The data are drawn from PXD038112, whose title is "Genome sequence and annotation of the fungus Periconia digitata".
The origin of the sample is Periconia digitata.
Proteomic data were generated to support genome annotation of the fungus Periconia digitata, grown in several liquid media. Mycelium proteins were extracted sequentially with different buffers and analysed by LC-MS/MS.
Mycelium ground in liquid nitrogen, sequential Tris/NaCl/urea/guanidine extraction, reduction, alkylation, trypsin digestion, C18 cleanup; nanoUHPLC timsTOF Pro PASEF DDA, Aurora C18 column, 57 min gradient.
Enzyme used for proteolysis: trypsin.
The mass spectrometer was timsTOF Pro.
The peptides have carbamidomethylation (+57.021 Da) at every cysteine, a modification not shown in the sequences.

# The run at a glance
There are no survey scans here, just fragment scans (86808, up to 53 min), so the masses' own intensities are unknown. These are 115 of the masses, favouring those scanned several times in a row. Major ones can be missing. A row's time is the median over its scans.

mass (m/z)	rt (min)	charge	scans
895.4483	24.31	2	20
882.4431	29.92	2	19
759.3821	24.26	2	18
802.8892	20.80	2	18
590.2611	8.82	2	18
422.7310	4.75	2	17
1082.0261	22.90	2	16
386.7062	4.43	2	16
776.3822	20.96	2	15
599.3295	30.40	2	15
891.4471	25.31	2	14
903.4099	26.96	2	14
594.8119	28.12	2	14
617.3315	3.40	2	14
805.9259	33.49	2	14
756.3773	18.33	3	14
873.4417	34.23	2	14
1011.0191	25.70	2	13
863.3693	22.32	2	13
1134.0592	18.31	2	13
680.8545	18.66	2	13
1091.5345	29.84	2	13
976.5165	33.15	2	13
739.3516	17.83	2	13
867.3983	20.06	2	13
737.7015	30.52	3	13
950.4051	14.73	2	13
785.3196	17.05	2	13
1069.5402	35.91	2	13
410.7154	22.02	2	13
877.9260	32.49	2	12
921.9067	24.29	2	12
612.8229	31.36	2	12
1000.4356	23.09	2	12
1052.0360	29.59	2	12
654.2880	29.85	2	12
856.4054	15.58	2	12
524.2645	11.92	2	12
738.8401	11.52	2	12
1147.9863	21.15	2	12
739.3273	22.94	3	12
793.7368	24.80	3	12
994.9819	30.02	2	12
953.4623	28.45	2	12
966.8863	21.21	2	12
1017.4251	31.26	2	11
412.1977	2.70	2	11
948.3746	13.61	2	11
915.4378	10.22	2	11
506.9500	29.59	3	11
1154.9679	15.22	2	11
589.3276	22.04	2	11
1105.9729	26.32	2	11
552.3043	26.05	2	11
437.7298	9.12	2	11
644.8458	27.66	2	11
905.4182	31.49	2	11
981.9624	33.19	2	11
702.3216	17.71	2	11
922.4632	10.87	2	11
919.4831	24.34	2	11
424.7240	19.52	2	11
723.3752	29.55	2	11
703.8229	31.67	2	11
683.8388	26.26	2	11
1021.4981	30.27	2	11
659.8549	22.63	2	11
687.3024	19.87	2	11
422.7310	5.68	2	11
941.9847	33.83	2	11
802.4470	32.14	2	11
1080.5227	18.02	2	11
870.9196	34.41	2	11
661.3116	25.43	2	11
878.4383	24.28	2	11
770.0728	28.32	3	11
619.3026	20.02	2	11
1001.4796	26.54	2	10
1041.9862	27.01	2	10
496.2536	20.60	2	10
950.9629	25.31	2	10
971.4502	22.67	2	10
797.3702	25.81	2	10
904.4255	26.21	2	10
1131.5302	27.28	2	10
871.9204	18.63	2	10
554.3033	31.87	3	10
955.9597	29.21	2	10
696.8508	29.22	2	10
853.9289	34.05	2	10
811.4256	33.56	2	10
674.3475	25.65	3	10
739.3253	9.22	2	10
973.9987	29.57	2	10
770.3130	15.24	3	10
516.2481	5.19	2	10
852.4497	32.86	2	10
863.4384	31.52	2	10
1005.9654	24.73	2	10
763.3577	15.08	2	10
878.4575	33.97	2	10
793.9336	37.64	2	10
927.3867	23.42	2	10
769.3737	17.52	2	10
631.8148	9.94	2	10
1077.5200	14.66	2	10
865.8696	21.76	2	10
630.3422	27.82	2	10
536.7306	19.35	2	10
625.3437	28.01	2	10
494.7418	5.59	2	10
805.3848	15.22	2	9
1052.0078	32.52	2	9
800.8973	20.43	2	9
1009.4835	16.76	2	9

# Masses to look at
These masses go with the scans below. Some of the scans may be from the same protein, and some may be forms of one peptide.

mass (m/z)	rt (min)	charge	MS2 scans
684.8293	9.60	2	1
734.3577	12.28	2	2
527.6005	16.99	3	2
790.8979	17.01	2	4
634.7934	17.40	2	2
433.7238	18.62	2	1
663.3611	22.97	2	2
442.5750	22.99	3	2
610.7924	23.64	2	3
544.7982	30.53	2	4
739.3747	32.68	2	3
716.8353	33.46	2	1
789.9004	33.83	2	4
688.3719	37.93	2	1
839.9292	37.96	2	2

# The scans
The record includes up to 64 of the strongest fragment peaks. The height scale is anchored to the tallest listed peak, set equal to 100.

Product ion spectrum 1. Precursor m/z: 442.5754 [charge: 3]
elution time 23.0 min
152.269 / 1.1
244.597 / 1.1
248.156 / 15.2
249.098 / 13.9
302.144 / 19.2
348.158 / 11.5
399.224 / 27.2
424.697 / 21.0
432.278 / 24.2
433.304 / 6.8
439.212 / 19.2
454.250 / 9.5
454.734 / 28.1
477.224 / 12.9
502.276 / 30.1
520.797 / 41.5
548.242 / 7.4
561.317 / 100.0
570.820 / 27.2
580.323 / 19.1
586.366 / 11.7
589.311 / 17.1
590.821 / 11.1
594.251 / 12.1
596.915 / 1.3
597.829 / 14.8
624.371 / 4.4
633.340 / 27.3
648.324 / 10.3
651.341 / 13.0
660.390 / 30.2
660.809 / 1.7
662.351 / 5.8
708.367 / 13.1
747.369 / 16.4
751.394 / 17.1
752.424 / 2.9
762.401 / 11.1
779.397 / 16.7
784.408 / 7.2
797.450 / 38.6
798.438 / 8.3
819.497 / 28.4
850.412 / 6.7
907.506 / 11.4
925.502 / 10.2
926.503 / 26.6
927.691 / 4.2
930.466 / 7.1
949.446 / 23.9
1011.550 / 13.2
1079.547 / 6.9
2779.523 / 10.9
Peptide call: WTLQHVEAITK [almost certain]
Interpreted peaks: {"y2": 248.156, "y4": 432.278, "y5": 561.317, "y6": 660.390, "y7": 797.450, "y7^2": 399.224, "y8": 925.502, "y8-H2O": 907.506, "y8-H2O^2": 454.250, "y8-NH3^2": 454.734, "b5-H2O": 648.324, "b7-NH3^2": 439.212}

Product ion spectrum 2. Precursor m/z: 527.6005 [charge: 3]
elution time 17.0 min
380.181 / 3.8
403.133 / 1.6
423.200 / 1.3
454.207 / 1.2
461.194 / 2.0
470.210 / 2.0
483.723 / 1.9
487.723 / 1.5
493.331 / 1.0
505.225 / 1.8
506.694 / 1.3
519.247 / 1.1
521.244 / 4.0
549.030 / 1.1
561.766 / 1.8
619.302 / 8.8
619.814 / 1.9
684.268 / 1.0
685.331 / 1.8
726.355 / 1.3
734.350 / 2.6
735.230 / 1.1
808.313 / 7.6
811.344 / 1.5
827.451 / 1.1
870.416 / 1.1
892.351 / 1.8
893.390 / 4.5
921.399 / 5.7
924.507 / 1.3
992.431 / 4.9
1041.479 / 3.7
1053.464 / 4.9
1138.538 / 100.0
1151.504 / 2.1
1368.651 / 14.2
Peptide call: LVMVPGGGHCGANIAK [highly likely]
Interpreted peaks: {"y8": 870.416, "y11": 1041.479, "y11^2": 521.244, "y12": 1138.538, "y13^2": 619.302, "y14": 1368.651, "y15^2": 734.350, "internal CGAN": 403.133}

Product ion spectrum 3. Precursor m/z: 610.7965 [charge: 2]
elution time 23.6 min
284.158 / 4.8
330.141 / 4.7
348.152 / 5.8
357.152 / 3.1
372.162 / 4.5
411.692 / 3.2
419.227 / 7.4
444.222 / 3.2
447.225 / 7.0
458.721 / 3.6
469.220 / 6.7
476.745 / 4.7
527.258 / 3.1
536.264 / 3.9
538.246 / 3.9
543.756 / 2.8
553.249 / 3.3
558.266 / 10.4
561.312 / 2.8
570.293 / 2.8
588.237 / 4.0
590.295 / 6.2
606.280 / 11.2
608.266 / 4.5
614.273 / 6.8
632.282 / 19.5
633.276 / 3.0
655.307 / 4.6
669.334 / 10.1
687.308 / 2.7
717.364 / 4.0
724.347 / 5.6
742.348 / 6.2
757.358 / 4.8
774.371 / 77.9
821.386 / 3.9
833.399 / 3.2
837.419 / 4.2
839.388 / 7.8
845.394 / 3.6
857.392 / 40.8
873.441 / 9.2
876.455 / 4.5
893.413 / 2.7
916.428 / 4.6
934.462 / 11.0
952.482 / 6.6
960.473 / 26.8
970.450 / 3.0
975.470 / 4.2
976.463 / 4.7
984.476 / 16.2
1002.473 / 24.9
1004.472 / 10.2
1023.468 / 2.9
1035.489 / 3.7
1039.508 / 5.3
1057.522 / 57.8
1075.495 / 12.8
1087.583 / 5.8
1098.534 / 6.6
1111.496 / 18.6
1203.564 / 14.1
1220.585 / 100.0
Peptide call: YPSVPAHYSIS [almost certain]
Interpreted peaks: {"y4": 469.220, "y5": 606.280, "y7": 774.371, "y8": 873.441, "y9": 960.473, "y10": 1057.522, "b3": 348.152, "b4": 447.225, "b9": 1002.473, "b10^2": 558.266, "y10-H2O": 1039.508, "b3-H2O": 330.141, "a4": 419.227, "precursor": 1220.585, "internal PSV": 284.158, "internal AHY": 372.162, "internal PAHYSI": 669.334}

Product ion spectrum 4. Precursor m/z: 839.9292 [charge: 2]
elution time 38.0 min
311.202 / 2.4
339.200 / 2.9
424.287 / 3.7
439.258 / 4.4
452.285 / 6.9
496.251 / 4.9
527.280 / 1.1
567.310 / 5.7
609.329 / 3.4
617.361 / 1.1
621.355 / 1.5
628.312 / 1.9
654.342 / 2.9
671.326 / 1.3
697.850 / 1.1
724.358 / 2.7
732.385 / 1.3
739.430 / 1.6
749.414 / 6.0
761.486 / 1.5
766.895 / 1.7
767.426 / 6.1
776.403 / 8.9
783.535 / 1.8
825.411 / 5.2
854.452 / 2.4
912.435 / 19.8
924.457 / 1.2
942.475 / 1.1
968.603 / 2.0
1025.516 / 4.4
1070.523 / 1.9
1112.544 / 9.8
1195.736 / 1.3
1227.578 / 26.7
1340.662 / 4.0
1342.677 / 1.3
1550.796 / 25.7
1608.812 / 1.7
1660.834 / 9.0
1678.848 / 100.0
Peptide call: AGPLIDSISTDLSSFR [almost certain]
Interpreted peaks: {"y4": 496.251, "y5": 609.329, "y6": 724.358, "y7": 825.411, "y8": 912.435, "y9": 1025.516, "y10": 1112.544, "y11": 1227.578, "y12": 1340.662, "y14": 1550.796, "b4": 339.200, "b5": 452.285, "b6": 567.310, "b7": 654.342, "b8": 767.426, "b9": 854.452, "b11": 1070.523, "y14-H2O^2": 766.895, "b8-H2O": 749.414, "a5": 424.287, "a8": 739.430, "precursor": 1678.848}

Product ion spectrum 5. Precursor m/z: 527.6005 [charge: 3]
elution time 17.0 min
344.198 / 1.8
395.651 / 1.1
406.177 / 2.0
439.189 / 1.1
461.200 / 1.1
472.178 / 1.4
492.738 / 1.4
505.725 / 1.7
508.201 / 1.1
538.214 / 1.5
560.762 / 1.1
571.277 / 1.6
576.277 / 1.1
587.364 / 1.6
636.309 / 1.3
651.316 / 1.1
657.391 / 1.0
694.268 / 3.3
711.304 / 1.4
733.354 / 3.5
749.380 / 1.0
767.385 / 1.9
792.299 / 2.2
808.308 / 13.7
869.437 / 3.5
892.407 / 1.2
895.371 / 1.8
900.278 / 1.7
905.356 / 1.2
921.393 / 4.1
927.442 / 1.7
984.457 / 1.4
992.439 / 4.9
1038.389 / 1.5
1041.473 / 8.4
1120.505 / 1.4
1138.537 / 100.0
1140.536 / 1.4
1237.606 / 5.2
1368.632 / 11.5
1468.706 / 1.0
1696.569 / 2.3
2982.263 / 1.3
Same precursor as scan 2 and at about the same time. The peaks in common include scan 2's y11, y12 and y14.
Peptide call: LVMVPGGGHCGANIAK [highly likely]
Interpreted peaks: {"y7": 733.354, "y9": 927.442, "y10": 984.457, "y10^2": 492.738, "y11": 1041.473, "y12": 1138.537, "y13": 1237.606, "y14": 1368.632, "b3": 344.198}

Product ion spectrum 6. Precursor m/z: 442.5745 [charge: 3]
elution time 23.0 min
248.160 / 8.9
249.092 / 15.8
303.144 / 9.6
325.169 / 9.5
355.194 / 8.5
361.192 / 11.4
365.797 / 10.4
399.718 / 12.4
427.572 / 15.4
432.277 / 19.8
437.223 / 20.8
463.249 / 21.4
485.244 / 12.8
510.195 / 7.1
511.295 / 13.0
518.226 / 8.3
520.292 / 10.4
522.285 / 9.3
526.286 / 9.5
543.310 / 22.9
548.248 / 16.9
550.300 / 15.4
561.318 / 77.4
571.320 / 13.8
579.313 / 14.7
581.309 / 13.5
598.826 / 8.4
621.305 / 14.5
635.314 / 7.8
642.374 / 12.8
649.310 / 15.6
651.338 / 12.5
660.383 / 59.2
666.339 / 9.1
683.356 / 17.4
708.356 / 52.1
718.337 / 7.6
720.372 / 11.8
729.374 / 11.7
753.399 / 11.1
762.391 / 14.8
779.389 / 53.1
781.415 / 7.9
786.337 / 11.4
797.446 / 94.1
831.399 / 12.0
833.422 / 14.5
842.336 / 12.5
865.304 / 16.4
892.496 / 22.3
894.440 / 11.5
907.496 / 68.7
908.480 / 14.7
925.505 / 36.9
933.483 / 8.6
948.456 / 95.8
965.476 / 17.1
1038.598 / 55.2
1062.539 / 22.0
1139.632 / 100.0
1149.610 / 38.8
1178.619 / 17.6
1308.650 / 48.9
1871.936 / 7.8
Same precursor as scan 1 and at about the same time. Recurring here: scan 1's y2, y4, y5, y6, y7 and y8.
Peptide call: WTLQHVEAITK [almost certain]
Interpreted peaks: {"y2": 248.160, "y4": 432.277, "y5": 561.318, "y6": 660.383, "y7": 797.446, "y8": 925.505, "y8^2": 463.249, "y9": 1038.598, "y10": 1139.632, "b5": 666.339, "b7": 894.440, "b8": 965.476, "y5-H2O": 543.310, "y6-H2O": 642.374, "y8-H2O": 907.496, "y8-NH3": 908.480, "b5-NH3": 649.310, "b8-NH3": 948.456, "b10-H2O^2": 581.309}

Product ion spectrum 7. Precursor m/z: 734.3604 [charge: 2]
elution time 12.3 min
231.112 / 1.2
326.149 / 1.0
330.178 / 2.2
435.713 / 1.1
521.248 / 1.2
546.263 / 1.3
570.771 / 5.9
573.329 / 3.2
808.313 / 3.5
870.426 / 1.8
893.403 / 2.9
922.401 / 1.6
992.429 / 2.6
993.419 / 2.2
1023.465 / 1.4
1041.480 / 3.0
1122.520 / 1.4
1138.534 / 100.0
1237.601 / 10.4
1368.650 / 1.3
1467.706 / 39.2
Relative to scan 2, this peptide measures about 113.07 Da lighter. The peaks in common include that scan's y8, y11, y11^2, y12 and y14.
Peptide call: VMVPGGGHCGANIAK [almost certain]
Interpreted peaks: {"y6": 573.329, "y8": 870.426, "y8^2": 435.713, "y11": 1041.480, "y11^2": 521.248, "y12": 1138.534, "y13": 1237.601, "y14": 1368.650, "b2": 231.112, "b3": 330.178, "b11": 1023.465, "precursor": 1467.706}

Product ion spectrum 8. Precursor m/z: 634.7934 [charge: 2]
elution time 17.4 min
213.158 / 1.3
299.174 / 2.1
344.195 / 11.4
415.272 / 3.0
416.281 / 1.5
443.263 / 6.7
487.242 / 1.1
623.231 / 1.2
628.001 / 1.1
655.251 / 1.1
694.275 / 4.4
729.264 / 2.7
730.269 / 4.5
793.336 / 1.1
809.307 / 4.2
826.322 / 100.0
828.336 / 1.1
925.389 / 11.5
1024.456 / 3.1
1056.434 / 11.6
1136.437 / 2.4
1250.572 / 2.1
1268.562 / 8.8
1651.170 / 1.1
Against scan 2, this peptide measures about 312.21 Da lighter. Shifted by that mass: scan 2's y11 to 729.264 (y8 here), y12 to 826.322 (y9 here), y14 to 1056.434 (y11 here).
Peptide call: LVMVPGGGHCGAN [highly likely]
Interpreted peaks: {"y8": 729.264, "y9": 826.322, "y10": 925.389, "y11": 1056.434, "b2": 213.158, "b3": 344.195, "b4": 443.263, "y9-NH3": 809.307, "a4": 415.272}

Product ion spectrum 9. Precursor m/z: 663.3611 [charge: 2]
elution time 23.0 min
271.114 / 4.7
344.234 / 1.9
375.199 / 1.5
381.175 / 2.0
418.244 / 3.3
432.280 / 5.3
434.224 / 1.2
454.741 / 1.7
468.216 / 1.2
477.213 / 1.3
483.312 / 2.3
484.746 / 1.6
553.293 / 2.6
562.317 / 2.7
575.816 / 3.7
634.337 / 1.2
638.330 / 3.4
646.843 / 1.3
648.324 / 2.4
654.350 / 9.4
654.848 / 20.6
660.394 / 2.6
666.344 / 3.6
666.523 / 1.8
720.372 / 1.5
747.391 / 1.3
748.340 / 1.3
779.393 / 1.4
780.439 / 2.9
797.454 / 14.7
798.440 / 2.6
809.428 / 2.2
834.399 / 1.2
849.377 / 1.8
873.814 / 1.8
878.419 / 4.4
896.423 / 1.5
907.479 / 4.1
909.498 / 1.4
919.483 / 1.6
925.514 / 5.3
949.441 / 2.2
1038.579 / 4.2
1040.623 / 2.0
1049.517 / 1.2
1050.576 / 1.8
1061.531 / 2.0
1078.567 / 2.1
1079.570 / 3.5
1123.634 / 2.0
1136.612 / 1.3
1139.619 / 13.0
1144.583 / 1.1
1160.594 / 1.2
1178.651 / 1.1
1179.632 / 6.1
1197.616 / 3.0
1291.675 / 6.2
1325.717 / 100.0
The same neutral mass as scan 1, at another charge and at about the same time. The peaks in common include that scan's y4, y6, y7 and y8.
Peptide call: WTLQHVEAITK [almost certain]
Interpreted peaks: {"y4": 432.280, "y6": 660.394, "y7": 797.454, "y8": 925.514, "y9": 1038.579, "b5": 666.344, "b9": 1078.567, "b10": 1179.632, "y7-NH3": 780.439, "y8-NH3^2": 454.741, "b5-H2O": 648.324, "b6-H2O": 747.391, "b9-NH3": 1061.531, "a9": 1050.576, "precursor-H2O^2": 654.350, "precursor-NH3^2": 654.848, "precursor": 1325.717}

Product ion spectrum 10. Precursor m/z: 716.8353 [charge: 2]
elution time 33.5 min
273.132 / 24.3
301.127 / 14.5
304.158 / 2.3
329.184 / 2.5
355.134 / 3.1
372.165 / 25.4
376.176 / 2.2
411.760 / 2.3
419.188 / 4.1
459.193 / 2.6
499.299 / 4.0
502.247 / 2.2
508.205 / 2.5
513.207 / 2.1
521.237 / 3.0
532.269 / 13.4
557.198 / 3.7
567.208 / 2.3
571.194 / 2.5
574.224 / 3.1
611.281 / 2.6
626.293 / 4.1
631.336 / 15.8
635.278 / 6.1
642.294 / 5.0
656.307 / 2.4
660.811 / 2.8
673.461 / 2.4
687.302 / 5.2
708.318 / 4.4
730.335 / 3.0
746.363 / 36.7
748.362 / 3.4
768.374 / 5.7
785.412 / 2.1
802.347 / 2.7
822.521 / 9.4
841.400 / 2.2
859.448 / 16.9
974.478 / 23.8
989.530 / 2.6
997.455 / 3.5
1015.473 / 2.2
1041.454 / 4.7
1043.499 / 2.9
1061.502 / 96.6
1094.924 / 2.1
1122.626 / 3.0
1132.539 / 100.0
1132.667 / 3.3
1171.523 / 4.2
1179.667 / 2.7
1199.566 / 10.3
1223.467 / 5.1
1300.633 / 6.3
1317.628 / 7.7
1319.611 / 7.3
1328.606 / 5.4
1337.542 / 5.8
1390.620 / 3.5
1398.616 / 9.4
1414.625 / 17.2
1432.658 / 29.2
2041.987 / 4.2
Peptide call: NWASDIDVLDER [almost certain]
Interpreted peaks: {"y2": 304.158, "y3": 419.188, "y4": 532.269, "y5": 631.336, "y6": 746.363, "y7": 859.448, "y8": 974.478, "y9": 1061.502, "y10": 1132.539, "b2": 301.127, "b3": 372.165, "b4": 459.193, "b5": 574.224, "b6": 687.302, "y9-H2O": 1043.499, "b3-NH3": 355.134, "b5-NH3": 557.198, "b9-NH3": 997.455, "a2": 273.132, "precursor-NH3^2": 708.318, "precursor": 1432.658}

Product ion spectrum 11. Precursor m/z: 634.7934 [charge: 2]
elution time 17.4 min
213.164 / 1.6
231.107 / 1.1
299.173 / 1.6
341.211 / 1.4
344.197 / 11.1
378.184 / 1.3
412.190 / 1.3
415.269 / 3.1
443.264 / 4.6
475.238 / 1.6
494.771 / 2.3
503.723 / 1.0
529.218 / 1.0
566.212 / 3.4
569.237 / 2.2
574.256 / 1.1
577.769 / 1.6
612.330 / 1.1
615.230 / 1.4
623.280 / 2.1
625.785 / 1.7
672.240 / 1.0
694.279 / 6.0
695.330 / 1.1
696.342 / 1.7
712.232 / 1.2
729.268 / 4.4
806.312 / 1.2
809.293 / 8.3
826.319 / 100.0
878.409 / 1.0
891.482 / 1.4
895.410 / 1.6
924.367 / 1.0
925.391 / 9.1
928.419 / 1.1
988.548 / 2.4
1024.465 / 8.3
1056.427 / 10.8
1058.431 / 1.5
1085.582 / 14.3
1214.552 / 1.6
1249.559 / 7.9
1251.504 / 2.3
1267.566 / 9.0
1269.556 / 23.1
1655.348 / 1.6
The same precursor as scan 8 and at about the same time. Shared peaks include scan 8's b3, b4, y8, y9, y10 and y11.
Peptide call: LVMVPGGGHCGAN [almost certain]
Interpreted peaks: {"y6": 615.230, "y7": 672.240, "y8": 729.268, "y9": 826.319, "y10": 925.391, "y11": 1056.427, "b3": 344.197, "b4": 443.264, "y8-NH3": 712.232, "y9-NH3": 809.293, "a4": 415.269, "precursor-H2O^2": 625.785, "internal PGGGHC": 566.212}

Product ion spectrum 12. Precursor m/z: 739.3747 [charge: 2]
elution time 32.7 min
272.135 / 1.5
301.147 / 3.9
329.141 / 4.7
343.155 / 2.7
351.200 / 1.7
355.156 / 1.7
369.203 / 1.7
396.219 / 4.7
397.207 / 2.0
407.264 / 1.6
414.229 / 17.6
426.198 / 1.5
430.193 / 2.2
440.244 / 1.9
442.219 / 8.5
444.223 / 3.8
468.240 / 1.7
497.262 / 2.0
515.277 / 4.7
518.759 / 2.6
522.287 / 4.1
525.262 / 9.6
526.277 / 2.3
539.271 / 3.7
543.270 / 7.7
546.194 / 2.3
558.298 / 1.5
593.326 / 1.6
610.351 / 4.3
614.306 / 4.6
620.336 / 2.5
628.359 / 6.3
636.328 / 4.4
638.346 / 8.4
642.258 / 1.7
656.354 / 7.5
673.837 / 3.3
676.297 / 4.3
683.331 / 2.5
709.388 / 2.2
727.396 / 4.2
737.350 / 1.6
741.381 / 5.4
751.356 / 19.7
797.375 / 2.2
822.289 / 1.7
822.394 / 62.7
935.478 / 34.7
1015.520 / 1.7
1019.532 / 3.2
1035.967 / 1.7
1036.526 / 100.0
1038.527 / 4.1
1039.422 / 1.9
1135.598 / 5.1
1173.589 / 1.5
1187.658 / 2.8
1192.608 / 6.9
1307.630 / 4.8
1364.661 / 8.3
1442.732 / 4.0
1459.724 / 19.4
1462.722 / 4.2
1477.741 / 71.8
Peptide call: LGDGVTIADNDFLK [almost certain]
Interpreted peaks: {"y3": 407.264, "y4": 522.287, "y5": 636.328, "y6": 751.356, "y7": 822.394, "y8": 935.478, "y8^2": 468.240, "y9": 1036.526, "y9^2": 518.759, "y10": 1135.598, "y11": 1192.608, "y12": 1307.630, "y13": 1364.661, "b4": 343.155, "b5": 442.219, "b6": 543.270, "b7": 656.354, "b8": 727.396, "y13-H2O^2": 673.837, "b6-H2O": 525.262, "b7-H2O": 638.346, "b8-H2O": 709.388, "a5": 414.229, "a6": 515.277, "a7": 628.359, "precursor": 1477.741, "internal GDGV": 329.141}

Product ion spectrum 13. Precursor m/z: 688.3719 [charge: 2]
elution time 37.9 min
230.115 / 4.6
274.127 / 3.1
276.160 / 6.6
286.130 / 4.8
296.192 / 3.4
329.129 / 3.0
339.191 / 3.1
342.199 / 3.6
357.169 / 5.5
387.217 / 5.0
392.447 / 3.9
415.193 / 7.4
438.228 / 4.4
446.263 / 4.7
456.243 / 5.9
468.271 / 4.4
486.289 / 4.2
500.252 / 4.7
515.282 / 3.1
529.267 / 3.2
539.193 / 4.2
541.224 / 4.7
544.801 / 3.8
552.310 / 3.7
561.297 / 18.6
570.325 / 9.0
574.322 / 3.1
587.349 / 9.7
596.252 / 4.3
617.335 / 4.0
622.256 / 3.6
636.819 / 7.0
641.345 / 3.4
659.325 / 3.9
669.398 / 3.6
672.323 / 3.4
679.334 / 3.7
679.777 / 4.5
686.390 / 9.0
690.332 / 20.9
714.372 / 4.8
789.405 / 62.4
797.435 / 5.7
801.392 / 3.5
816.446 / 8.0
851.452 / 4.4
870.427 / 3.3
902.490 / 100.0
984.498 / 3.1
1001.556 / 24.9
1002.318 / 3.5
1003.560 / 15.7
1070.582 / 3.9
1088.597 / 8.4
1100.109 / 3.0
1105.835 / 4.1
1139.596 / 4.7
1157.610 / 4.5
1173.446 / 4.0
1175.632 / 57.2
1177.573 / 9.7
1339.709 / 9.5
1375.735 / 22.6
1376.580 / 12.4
Peptide call: SISSVLVEWVEK [almost certain]
Interpreted peaks: {"y2": 276.160, "y4": 561.297, "y5": 690.332, "y6": 789.405, "y7": 902.490, "y8": 1001.556, "y9": 1088.597, "y9^2": 544.801, "y10": 1175.632, "b6": 587.349, "y5-H2O": 672.323, "y9-H2O": 1070.582, "y10-H2O": 1157.610, "b4-H2O": 357.169, "b5-H2O": 456.243, "b8-H2O": 797.435, "precursor": 1375.735, "internal LVE": 342.199, "internal VEW": 415.193}

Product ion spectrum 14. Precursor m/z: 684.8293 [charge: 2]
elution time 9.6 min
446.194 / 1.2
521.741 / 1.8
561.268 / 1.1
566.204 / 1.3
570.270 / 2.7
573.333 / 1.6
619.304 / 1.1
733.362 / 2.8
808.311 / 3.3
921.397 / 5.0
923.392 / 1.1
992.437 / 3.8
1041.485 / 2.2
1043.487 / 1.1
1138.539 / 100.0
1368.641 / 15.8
Compared with scan 7, the neutral mass is about 99.06 Da lighter. Recurring here: that scan's y6, y11 and y12.
Peptide call: MVPGGGHCGANIAK [highly likely]
Interpreted peaks: {"y6": 573.333, "y7": 733.362, "y11": 1041.485, "y12": 1138.539, "y13^2": 619.304, "precursor": 1368.641}

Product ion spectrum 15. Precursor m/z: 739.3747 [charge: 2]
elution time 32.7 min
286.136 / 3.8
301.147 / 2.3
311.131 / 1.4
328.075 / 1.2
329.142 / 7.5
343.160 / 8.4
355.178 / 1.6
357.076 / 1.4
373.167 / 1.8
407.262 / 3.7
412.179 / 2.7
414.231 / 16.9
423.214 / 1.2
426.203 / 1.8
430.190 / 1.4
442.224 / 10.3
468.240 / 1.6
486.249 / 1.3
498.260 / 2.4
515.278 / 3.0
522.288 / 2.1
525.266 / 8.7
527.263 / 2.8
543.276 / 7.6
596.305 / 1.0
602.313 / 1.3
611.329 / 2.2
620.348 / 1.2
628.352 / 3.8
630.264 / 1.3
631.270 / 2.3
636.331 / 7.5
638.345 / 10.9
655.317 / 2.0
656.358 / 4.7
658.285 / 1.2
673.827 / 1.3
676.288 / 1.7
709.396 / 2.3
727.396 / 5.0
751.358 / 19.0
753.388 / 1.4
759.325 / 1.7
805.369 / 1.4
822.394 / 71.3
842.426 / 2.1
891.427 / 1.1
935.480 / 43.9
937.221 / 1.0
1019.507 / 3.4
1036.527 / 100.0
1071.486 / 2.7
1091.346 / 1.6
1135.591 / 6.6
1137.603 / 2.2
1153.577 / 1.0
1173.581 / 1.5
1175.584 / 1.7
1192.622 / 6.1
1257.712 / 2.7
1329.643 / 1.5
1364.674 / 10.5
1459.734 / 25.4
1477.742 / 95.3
The same precursor as scan 12 and at about the same time. Recurring here: scan 12's y6, y7, y8, y8^2, y9, y10, y11 and y13.
Peptide call: LGDGVTIADNDFLK [almost certain]
Interpreted peaks: {"y3": 407.262, "y4": 522.288, "y5": 636.331, "y6": 751.358, "y7": 822.394, "y8": 935.480, "y8^2": 468.240, "y9": 1036.527, "y10": 1135.591, "y11": 1192.622, "y13": 1364.674, "b3": 286.136, "b4": 343.160, "b5": 442.224, "b6": 543.276, "b7": 656.358, "b8": 727.396, "b9": 842.426, "b11": 1071.486, "y7-NH3": 805.369, "y9-NH3": 1019.507, "y11-NH3": 1175.584, "y13-H2O^2": 673.827, "b6-H2O": 525.266, "b7-H2O": 638.345, "b8-H2O": 709.396, "a5": 414.231, "a6": 515.278, "precursor": 1477.742, "internal GDGV": 329.142, "internal DGVT": 373.167}

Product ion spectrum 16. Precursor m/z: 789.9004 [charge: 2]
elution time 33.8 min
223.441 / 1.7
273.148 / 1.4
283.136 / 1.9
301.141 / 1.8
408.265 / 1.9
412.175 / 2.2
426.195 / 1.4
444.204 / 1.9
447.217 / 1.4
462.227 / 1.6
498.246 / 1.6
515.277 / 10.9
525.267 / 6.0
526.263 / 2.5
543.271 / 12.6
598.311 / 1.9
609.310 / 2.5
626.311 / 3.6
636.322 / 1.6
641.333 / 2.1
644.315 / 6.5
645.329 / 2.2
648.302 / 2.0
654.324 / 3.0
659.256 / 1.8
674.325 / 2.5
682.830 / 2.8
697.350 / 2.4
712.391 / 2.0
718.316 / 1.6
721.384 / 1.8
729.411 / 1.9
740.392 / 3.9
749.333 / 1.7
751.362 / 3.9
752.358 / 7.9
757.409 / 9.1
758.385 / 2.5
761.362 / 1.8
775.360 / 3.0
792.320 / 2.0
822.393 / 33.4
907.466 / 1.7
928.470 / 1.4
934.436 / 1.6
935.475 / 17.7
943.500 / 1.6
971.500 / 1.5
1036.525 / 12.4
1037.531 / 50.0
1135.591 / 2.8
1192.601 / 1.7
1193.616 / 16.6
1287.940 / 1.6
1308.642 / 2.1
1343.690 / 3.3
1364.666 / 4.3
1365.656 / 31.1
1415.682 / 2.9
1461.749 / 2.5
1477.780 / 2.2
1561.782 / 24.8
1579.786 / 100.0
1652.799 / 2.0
Against scan 12, this peptide measures about 101.05 Da heavier. Recurring here: scan 12's y5, y6, y7, y8, y9, y10, y11 and y13. Shifted by that mass: that scan's b4 to 444.204 (b5 here), b5 to 543.271 (b6 here), b6 to 644.315 (b7 here), b7 to 757.409 (b8 here).
Peptide call: TLGDGVTIADNDFLK [almost certain]
Interpreted peaks: {"y5": 636.322, "y6": 751.362, "y7": 822.393, "y8": 935.475, "y9": 1036.525, "y10": 1135.591, "y11": 1192.601, "y12^2": 654.324, "y13": 1364.666, "y13^2": 682.830, "y14": 1477.780, "b5": 444.204, "b6": 543.271, "b7": 644.315, "b8": 757.409, "y12-H2O^2": 645.329, "y13-NH3^2": 674.325, "b5-H2O": 426.195, "b6-H2O": 525.267, "b7-H2O": 626.311, "b14-NH3": 1415.682, "a6": 515.277, "a8": 729.411}

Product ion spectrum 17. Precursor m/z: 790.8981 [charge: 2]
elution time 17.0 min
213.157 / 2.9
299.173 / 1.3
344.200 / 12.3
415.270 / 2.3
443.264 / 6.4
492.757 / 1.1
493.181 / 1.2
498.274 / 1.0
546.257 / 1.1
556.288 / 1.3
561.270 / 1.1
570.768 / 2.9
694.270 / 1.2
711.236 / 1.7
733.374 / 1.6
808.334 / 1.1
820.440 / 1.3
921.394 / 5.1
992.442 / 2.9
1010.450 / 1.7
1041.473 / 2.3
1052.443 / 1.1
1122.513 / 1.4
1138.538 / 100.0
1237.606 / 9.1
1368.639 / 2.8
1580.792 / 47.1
Same neutral mass as scan 2, in a different charge state and at about the same time. The peaks in common include that scan's y11, y12 and y14.
Peptide call: LVMVPGGGHCGANIAK [highly likely]
Interpreted peaks: {"y7": 733.374, "y11": 1041.473, "y12": 1138.538, "y13": 1237.606, "y14": 1368.639, "b2": 213.157, "b3": 344.200, "b4": 443.264, "y12-NH3^2": 561.270, "a4": 415.270, "precursor": 1580.792}

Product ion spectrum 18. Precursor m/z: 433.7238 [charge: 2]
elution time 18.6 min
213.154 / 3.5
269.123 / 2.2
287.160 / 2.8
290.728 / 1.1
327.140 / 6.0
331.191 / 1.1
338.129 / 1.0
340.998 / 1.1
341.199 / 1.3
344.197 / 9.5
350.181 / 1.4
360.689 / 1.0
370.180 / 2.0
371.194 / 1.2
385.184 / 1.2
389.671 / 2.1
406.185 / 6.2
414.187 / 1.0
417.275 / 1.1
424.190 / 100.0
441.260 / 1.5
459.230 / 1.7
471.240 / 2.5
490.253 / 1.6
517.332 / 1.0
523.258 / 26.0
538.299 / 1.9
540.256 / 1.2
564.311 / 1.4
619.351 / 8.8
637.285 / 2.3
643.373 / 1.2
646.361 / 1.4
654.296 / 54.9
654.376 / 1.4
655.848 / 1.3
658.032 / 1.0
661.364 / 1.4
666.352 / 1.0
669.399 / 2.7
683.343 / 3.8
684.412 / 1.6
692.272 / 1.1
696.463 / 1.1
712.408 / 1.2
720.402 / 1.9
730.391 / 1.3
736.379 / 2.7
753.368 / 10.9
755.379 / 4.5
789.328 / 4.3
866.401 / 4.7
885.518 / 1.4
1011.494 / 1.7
Compared with scan 8, the neutral mass is about 402.14 Da lighter. Shared peaks include scan 8's b2 and b3. Moved by the same mass: that scan's y9 to 424.190 (y5 here), y10 to 523.258 (y6 here), y11 to 654.296 (y7 here).
Peptide call: LVMVPGGGH [almost certain]
Interpreted peaks: {"y4": 327.140, "y5": 424.190, "y6": 523.258, "y7": 654.296, "y8": 753.368, "b2": 213.154, "b3": 344.197, "internal PGGG": 269.123, "internal MVPG": 385.184}

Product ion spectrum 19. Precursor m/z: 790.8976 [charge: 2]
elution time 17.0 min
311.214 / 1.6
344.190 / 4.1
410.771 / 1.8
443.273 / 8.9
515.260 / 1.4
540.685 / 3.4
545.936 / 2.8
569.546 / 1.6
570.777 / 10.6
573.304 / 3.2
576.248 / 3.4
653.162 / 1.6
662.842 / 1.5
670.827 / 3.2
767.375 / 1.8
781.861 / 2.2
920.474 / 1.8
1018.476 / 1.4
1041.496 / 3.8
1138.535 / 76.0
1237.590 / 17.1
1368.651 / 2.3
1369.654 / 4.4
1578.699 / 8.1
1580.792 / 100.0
Same neutral mass as scan 2, in a different charge state and at about the same time. Recurring here: that scan's y11, y12 and y14.
Peptide call: LVMVPGGGHCGANIAK [highly likely]
Interpreted peaks: {"y11": 1041.496, "y12": 1138.535, "y13": 1237.590, "y14": 1368.651, "b4": 443.273}

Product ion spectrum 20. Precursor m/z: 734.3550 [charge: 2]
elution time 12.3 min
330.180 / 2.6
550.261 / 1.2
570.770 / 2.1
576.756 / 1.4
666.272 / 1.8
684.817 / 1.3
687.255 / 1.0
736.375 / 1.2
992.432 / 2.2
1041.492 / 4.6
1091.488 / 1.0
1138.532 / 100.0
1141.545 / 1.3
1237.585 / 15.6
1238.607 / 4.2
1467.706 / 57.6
The same precursor as scan 7 and at about the same time. Shared peaks include that scan's b3, y11 and y12.
Peptide call: VMVPGGGHCGANIAK [about even]
Interpreted peaks: {"y11": 1041.492, "y12": 1138.532, "y14^2": 684.817, "b3": 330.180}

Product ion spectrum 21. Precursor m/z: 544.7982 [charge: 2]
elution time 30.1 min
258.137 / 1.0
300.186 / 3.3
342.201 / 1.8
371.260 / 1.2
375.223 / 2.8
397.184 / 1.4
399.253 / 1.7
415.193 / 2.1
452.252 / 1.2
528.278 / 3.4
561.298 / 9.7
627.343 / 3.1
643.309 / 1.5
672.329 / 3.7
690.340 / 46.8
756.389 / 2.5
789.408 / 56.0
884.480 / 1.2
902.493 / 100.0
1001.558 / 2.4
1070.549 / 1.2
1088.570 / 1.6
Compared with scan 13, the neutral mass is about 287.15 Da lighter. The peaks in common include scan 13's y4, y5, y6, y7 and y8.
Peptide call: SVLVEWVEK [almost certain]
Interpreted peaks: {"y3": 375.223, "y4": 561.298, "y5": 690.340, "y6": 789.408, "y7": 902.493, "y8": 1001.558, "b3": 300.186, "b4": 399.253, "y5-H2O": 672.329, "y7-H2O": 884.480, "a4": 371.260, "internal LVE": 342.201, "internal VEW-H2O": 397.184, "internal VEW": 415.193, "internal LVEW": 528.278}

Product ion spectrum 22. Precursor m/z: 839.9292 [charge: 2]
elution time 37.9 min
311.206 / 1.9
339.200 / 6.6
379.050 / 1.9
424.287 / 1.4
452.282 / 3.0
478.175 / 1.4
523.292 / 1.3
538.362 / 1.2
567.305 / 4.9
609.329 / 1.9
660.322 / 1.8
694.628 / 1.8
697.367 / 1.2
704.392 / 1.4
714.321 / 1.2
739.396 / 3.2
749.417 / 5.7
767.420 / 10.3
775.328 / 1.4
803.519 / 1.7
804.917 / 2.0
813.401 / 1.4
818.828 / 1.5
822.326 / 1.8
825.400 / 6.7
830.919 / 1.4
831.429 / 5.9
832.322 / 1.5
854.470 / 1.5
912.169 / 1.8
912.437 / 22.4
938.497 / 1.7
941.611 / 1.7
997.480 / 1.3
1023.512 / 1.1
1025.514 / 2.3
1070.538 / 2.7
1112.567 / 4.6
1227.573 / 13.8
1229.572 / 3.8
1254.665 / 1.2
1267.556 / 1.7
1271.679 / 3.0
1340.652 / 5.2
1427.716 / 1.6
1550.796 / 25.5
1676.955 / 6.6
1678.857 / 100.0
The same precursor as scan 4 and at about the same time. The peaks in common include that scan's b11, y5, y7, y8, y9, y11, y12 and y14.
Peptide call: AGPLIDSISTDLSSFR [almost certain]
Interpreted peaks: {"y5": 609.329, "y7": 825.400, "y8": 912.437, "y9": 1025.514, "y11": 1227.573, "y12": 1340.652, "y14": 1550.796, "b4": 339.200, "b5": 452.282, "b6": 567.305, "b8": 767.420, "b11": 1070.538, "b8-H2O": 749.417, "a4": 311.206, "a5": 424.287, "precursor-H2O^2": 830.919, "precursor": 1678.857}

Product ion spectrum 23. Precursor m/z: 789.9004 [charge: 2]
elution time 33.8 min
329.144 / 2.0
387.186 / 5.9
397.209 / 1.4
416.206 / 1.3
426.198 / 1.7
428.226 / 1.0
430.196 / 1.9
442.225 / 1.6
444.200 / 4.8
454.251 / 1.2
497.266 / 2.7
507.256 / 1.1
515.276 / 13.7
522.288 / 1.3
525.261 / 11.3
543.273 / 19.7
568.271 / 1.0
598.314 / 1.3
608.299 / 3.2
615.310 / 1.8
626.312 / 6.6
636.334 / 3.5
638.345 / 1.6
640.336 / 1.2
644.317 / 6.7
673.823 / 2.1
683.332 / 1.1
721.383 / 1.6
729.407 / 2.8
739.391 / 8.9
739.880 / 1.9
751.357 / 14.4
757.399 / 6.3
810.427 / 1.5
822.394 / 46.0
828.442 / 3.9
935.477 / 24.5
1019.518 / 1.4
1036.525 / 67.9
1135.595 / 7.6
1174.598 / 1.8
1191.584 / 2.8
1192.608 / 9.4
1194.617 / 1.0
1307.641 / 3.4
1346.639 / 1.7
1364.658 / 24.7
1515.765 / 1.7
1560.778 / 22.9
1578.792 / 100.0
Same precursor as scan 16 and at about the same time. Recurring here: scan 16's y5, y6, y7, y8, y9, y10, y11 and y13.
Peptide call: TLGDGVTIADNDFLK [almost certain]
Interpreted peaks: {"y4": 522.288, "y5": 636.334, "y6": 751.357, "y7": 822.394, "y8": 935.477, "y9": 1036.525, "y10": 1135.595, "y11": 1192.608, "y12": 1307.641, "y13": 1364.658, "b4": 387.186, "b5": 444.200, "b6": 543.273, "b7": 644.317, "b8": 757.399, "b9": 828.442, "y11-H2O": 1174.598, "y13-H2O": 1346.639, "y13-H2O^2": 673.823, "b5-H2O": 426.198, "b6-H2O": 525.261, "b7-H2O": 626.312, "b8-H2O": 739.391, "b9-H2O": 810.427, "a6": 515.276, "a8": 729.407, "precursor": 1578.792, "internal GDGV": 329.144}

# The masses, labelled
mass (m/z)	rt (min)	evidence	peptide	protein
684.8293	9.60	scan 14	MVPGGGHCGANIAK	Carboxylic ester hydrolase (A0A9W4UKR8)
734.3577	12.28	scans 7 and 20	VMVPGGGHCGANIAK	Carboxylic ester hydrolase (A0A9W4UKR8)
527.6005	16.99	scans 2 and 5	LVMVPGGGHCGANIAK	Carboxylic ester hydrolase (A0A9W4UKR8)
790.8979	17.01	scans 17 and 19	LVMVPGGGHCGANIAK	Carboxylic ester hydrolase (A0A9W4UKR8)
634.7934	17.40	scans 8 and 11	LVMVPGGGHCGAN	Carboxylic ester hydrolase (A0A9W4UKR8)
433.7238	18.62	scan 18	LVMVPGGGH	Carboxylic ester hydrolase (A0A9W4UKR8)
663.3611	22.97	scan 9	WTLQHVEAITK	Carboxylic ester hydrolase (A0A9W4UKR8)
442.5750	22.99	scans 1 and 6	WTLQHVEAITK	Carboxylic ester hydrolase (A0A9W4UKR8)
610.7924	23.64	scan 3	YPSVPAHYSIS	Carboxylic ester hydrolase (A0A9W4UKR8)
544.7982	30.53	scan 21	SVLVEWVEK	Carboxylic ester hydrolase (A0A9W4UKR8)
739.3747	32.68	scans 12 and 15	LGDGVTIADNDFLK	Carboxylic ester hydrolase (A0A9W4UKR8)
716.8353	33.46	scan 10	NWASDIDVLDER	Carboxylic ester hydrolase (A0A9W4UKR8)
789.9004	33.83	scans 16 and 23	TLGDGVTIADNDFLK	Carboxylic ester hydrolase (A0A9W4UKR8)
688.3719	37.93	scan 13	SISSVLVEWVEK	Carboxylic ester hydrolase (A0A9W4UKR8)
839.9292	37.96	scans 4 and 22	AGPLIDSISTDLSSFR	Carboxylic ester hydrolase (A0A9W4UKR8)

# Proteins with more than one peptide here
- Scans 1, 2, 3, 4, 5, 6, 7, 8, 9, 10, 11, 12, 13, 14, 15, 16, 17, 18, 19, 21, 22 and 23: 13 peptides of Carboxylic ester hydrolase (PDIGIT_LOCUS9791, A0A9W4UKR8). These scans cover residues 367-394, 415-425 and 427-477 of its 524 residues. Scan 20 may belong here too.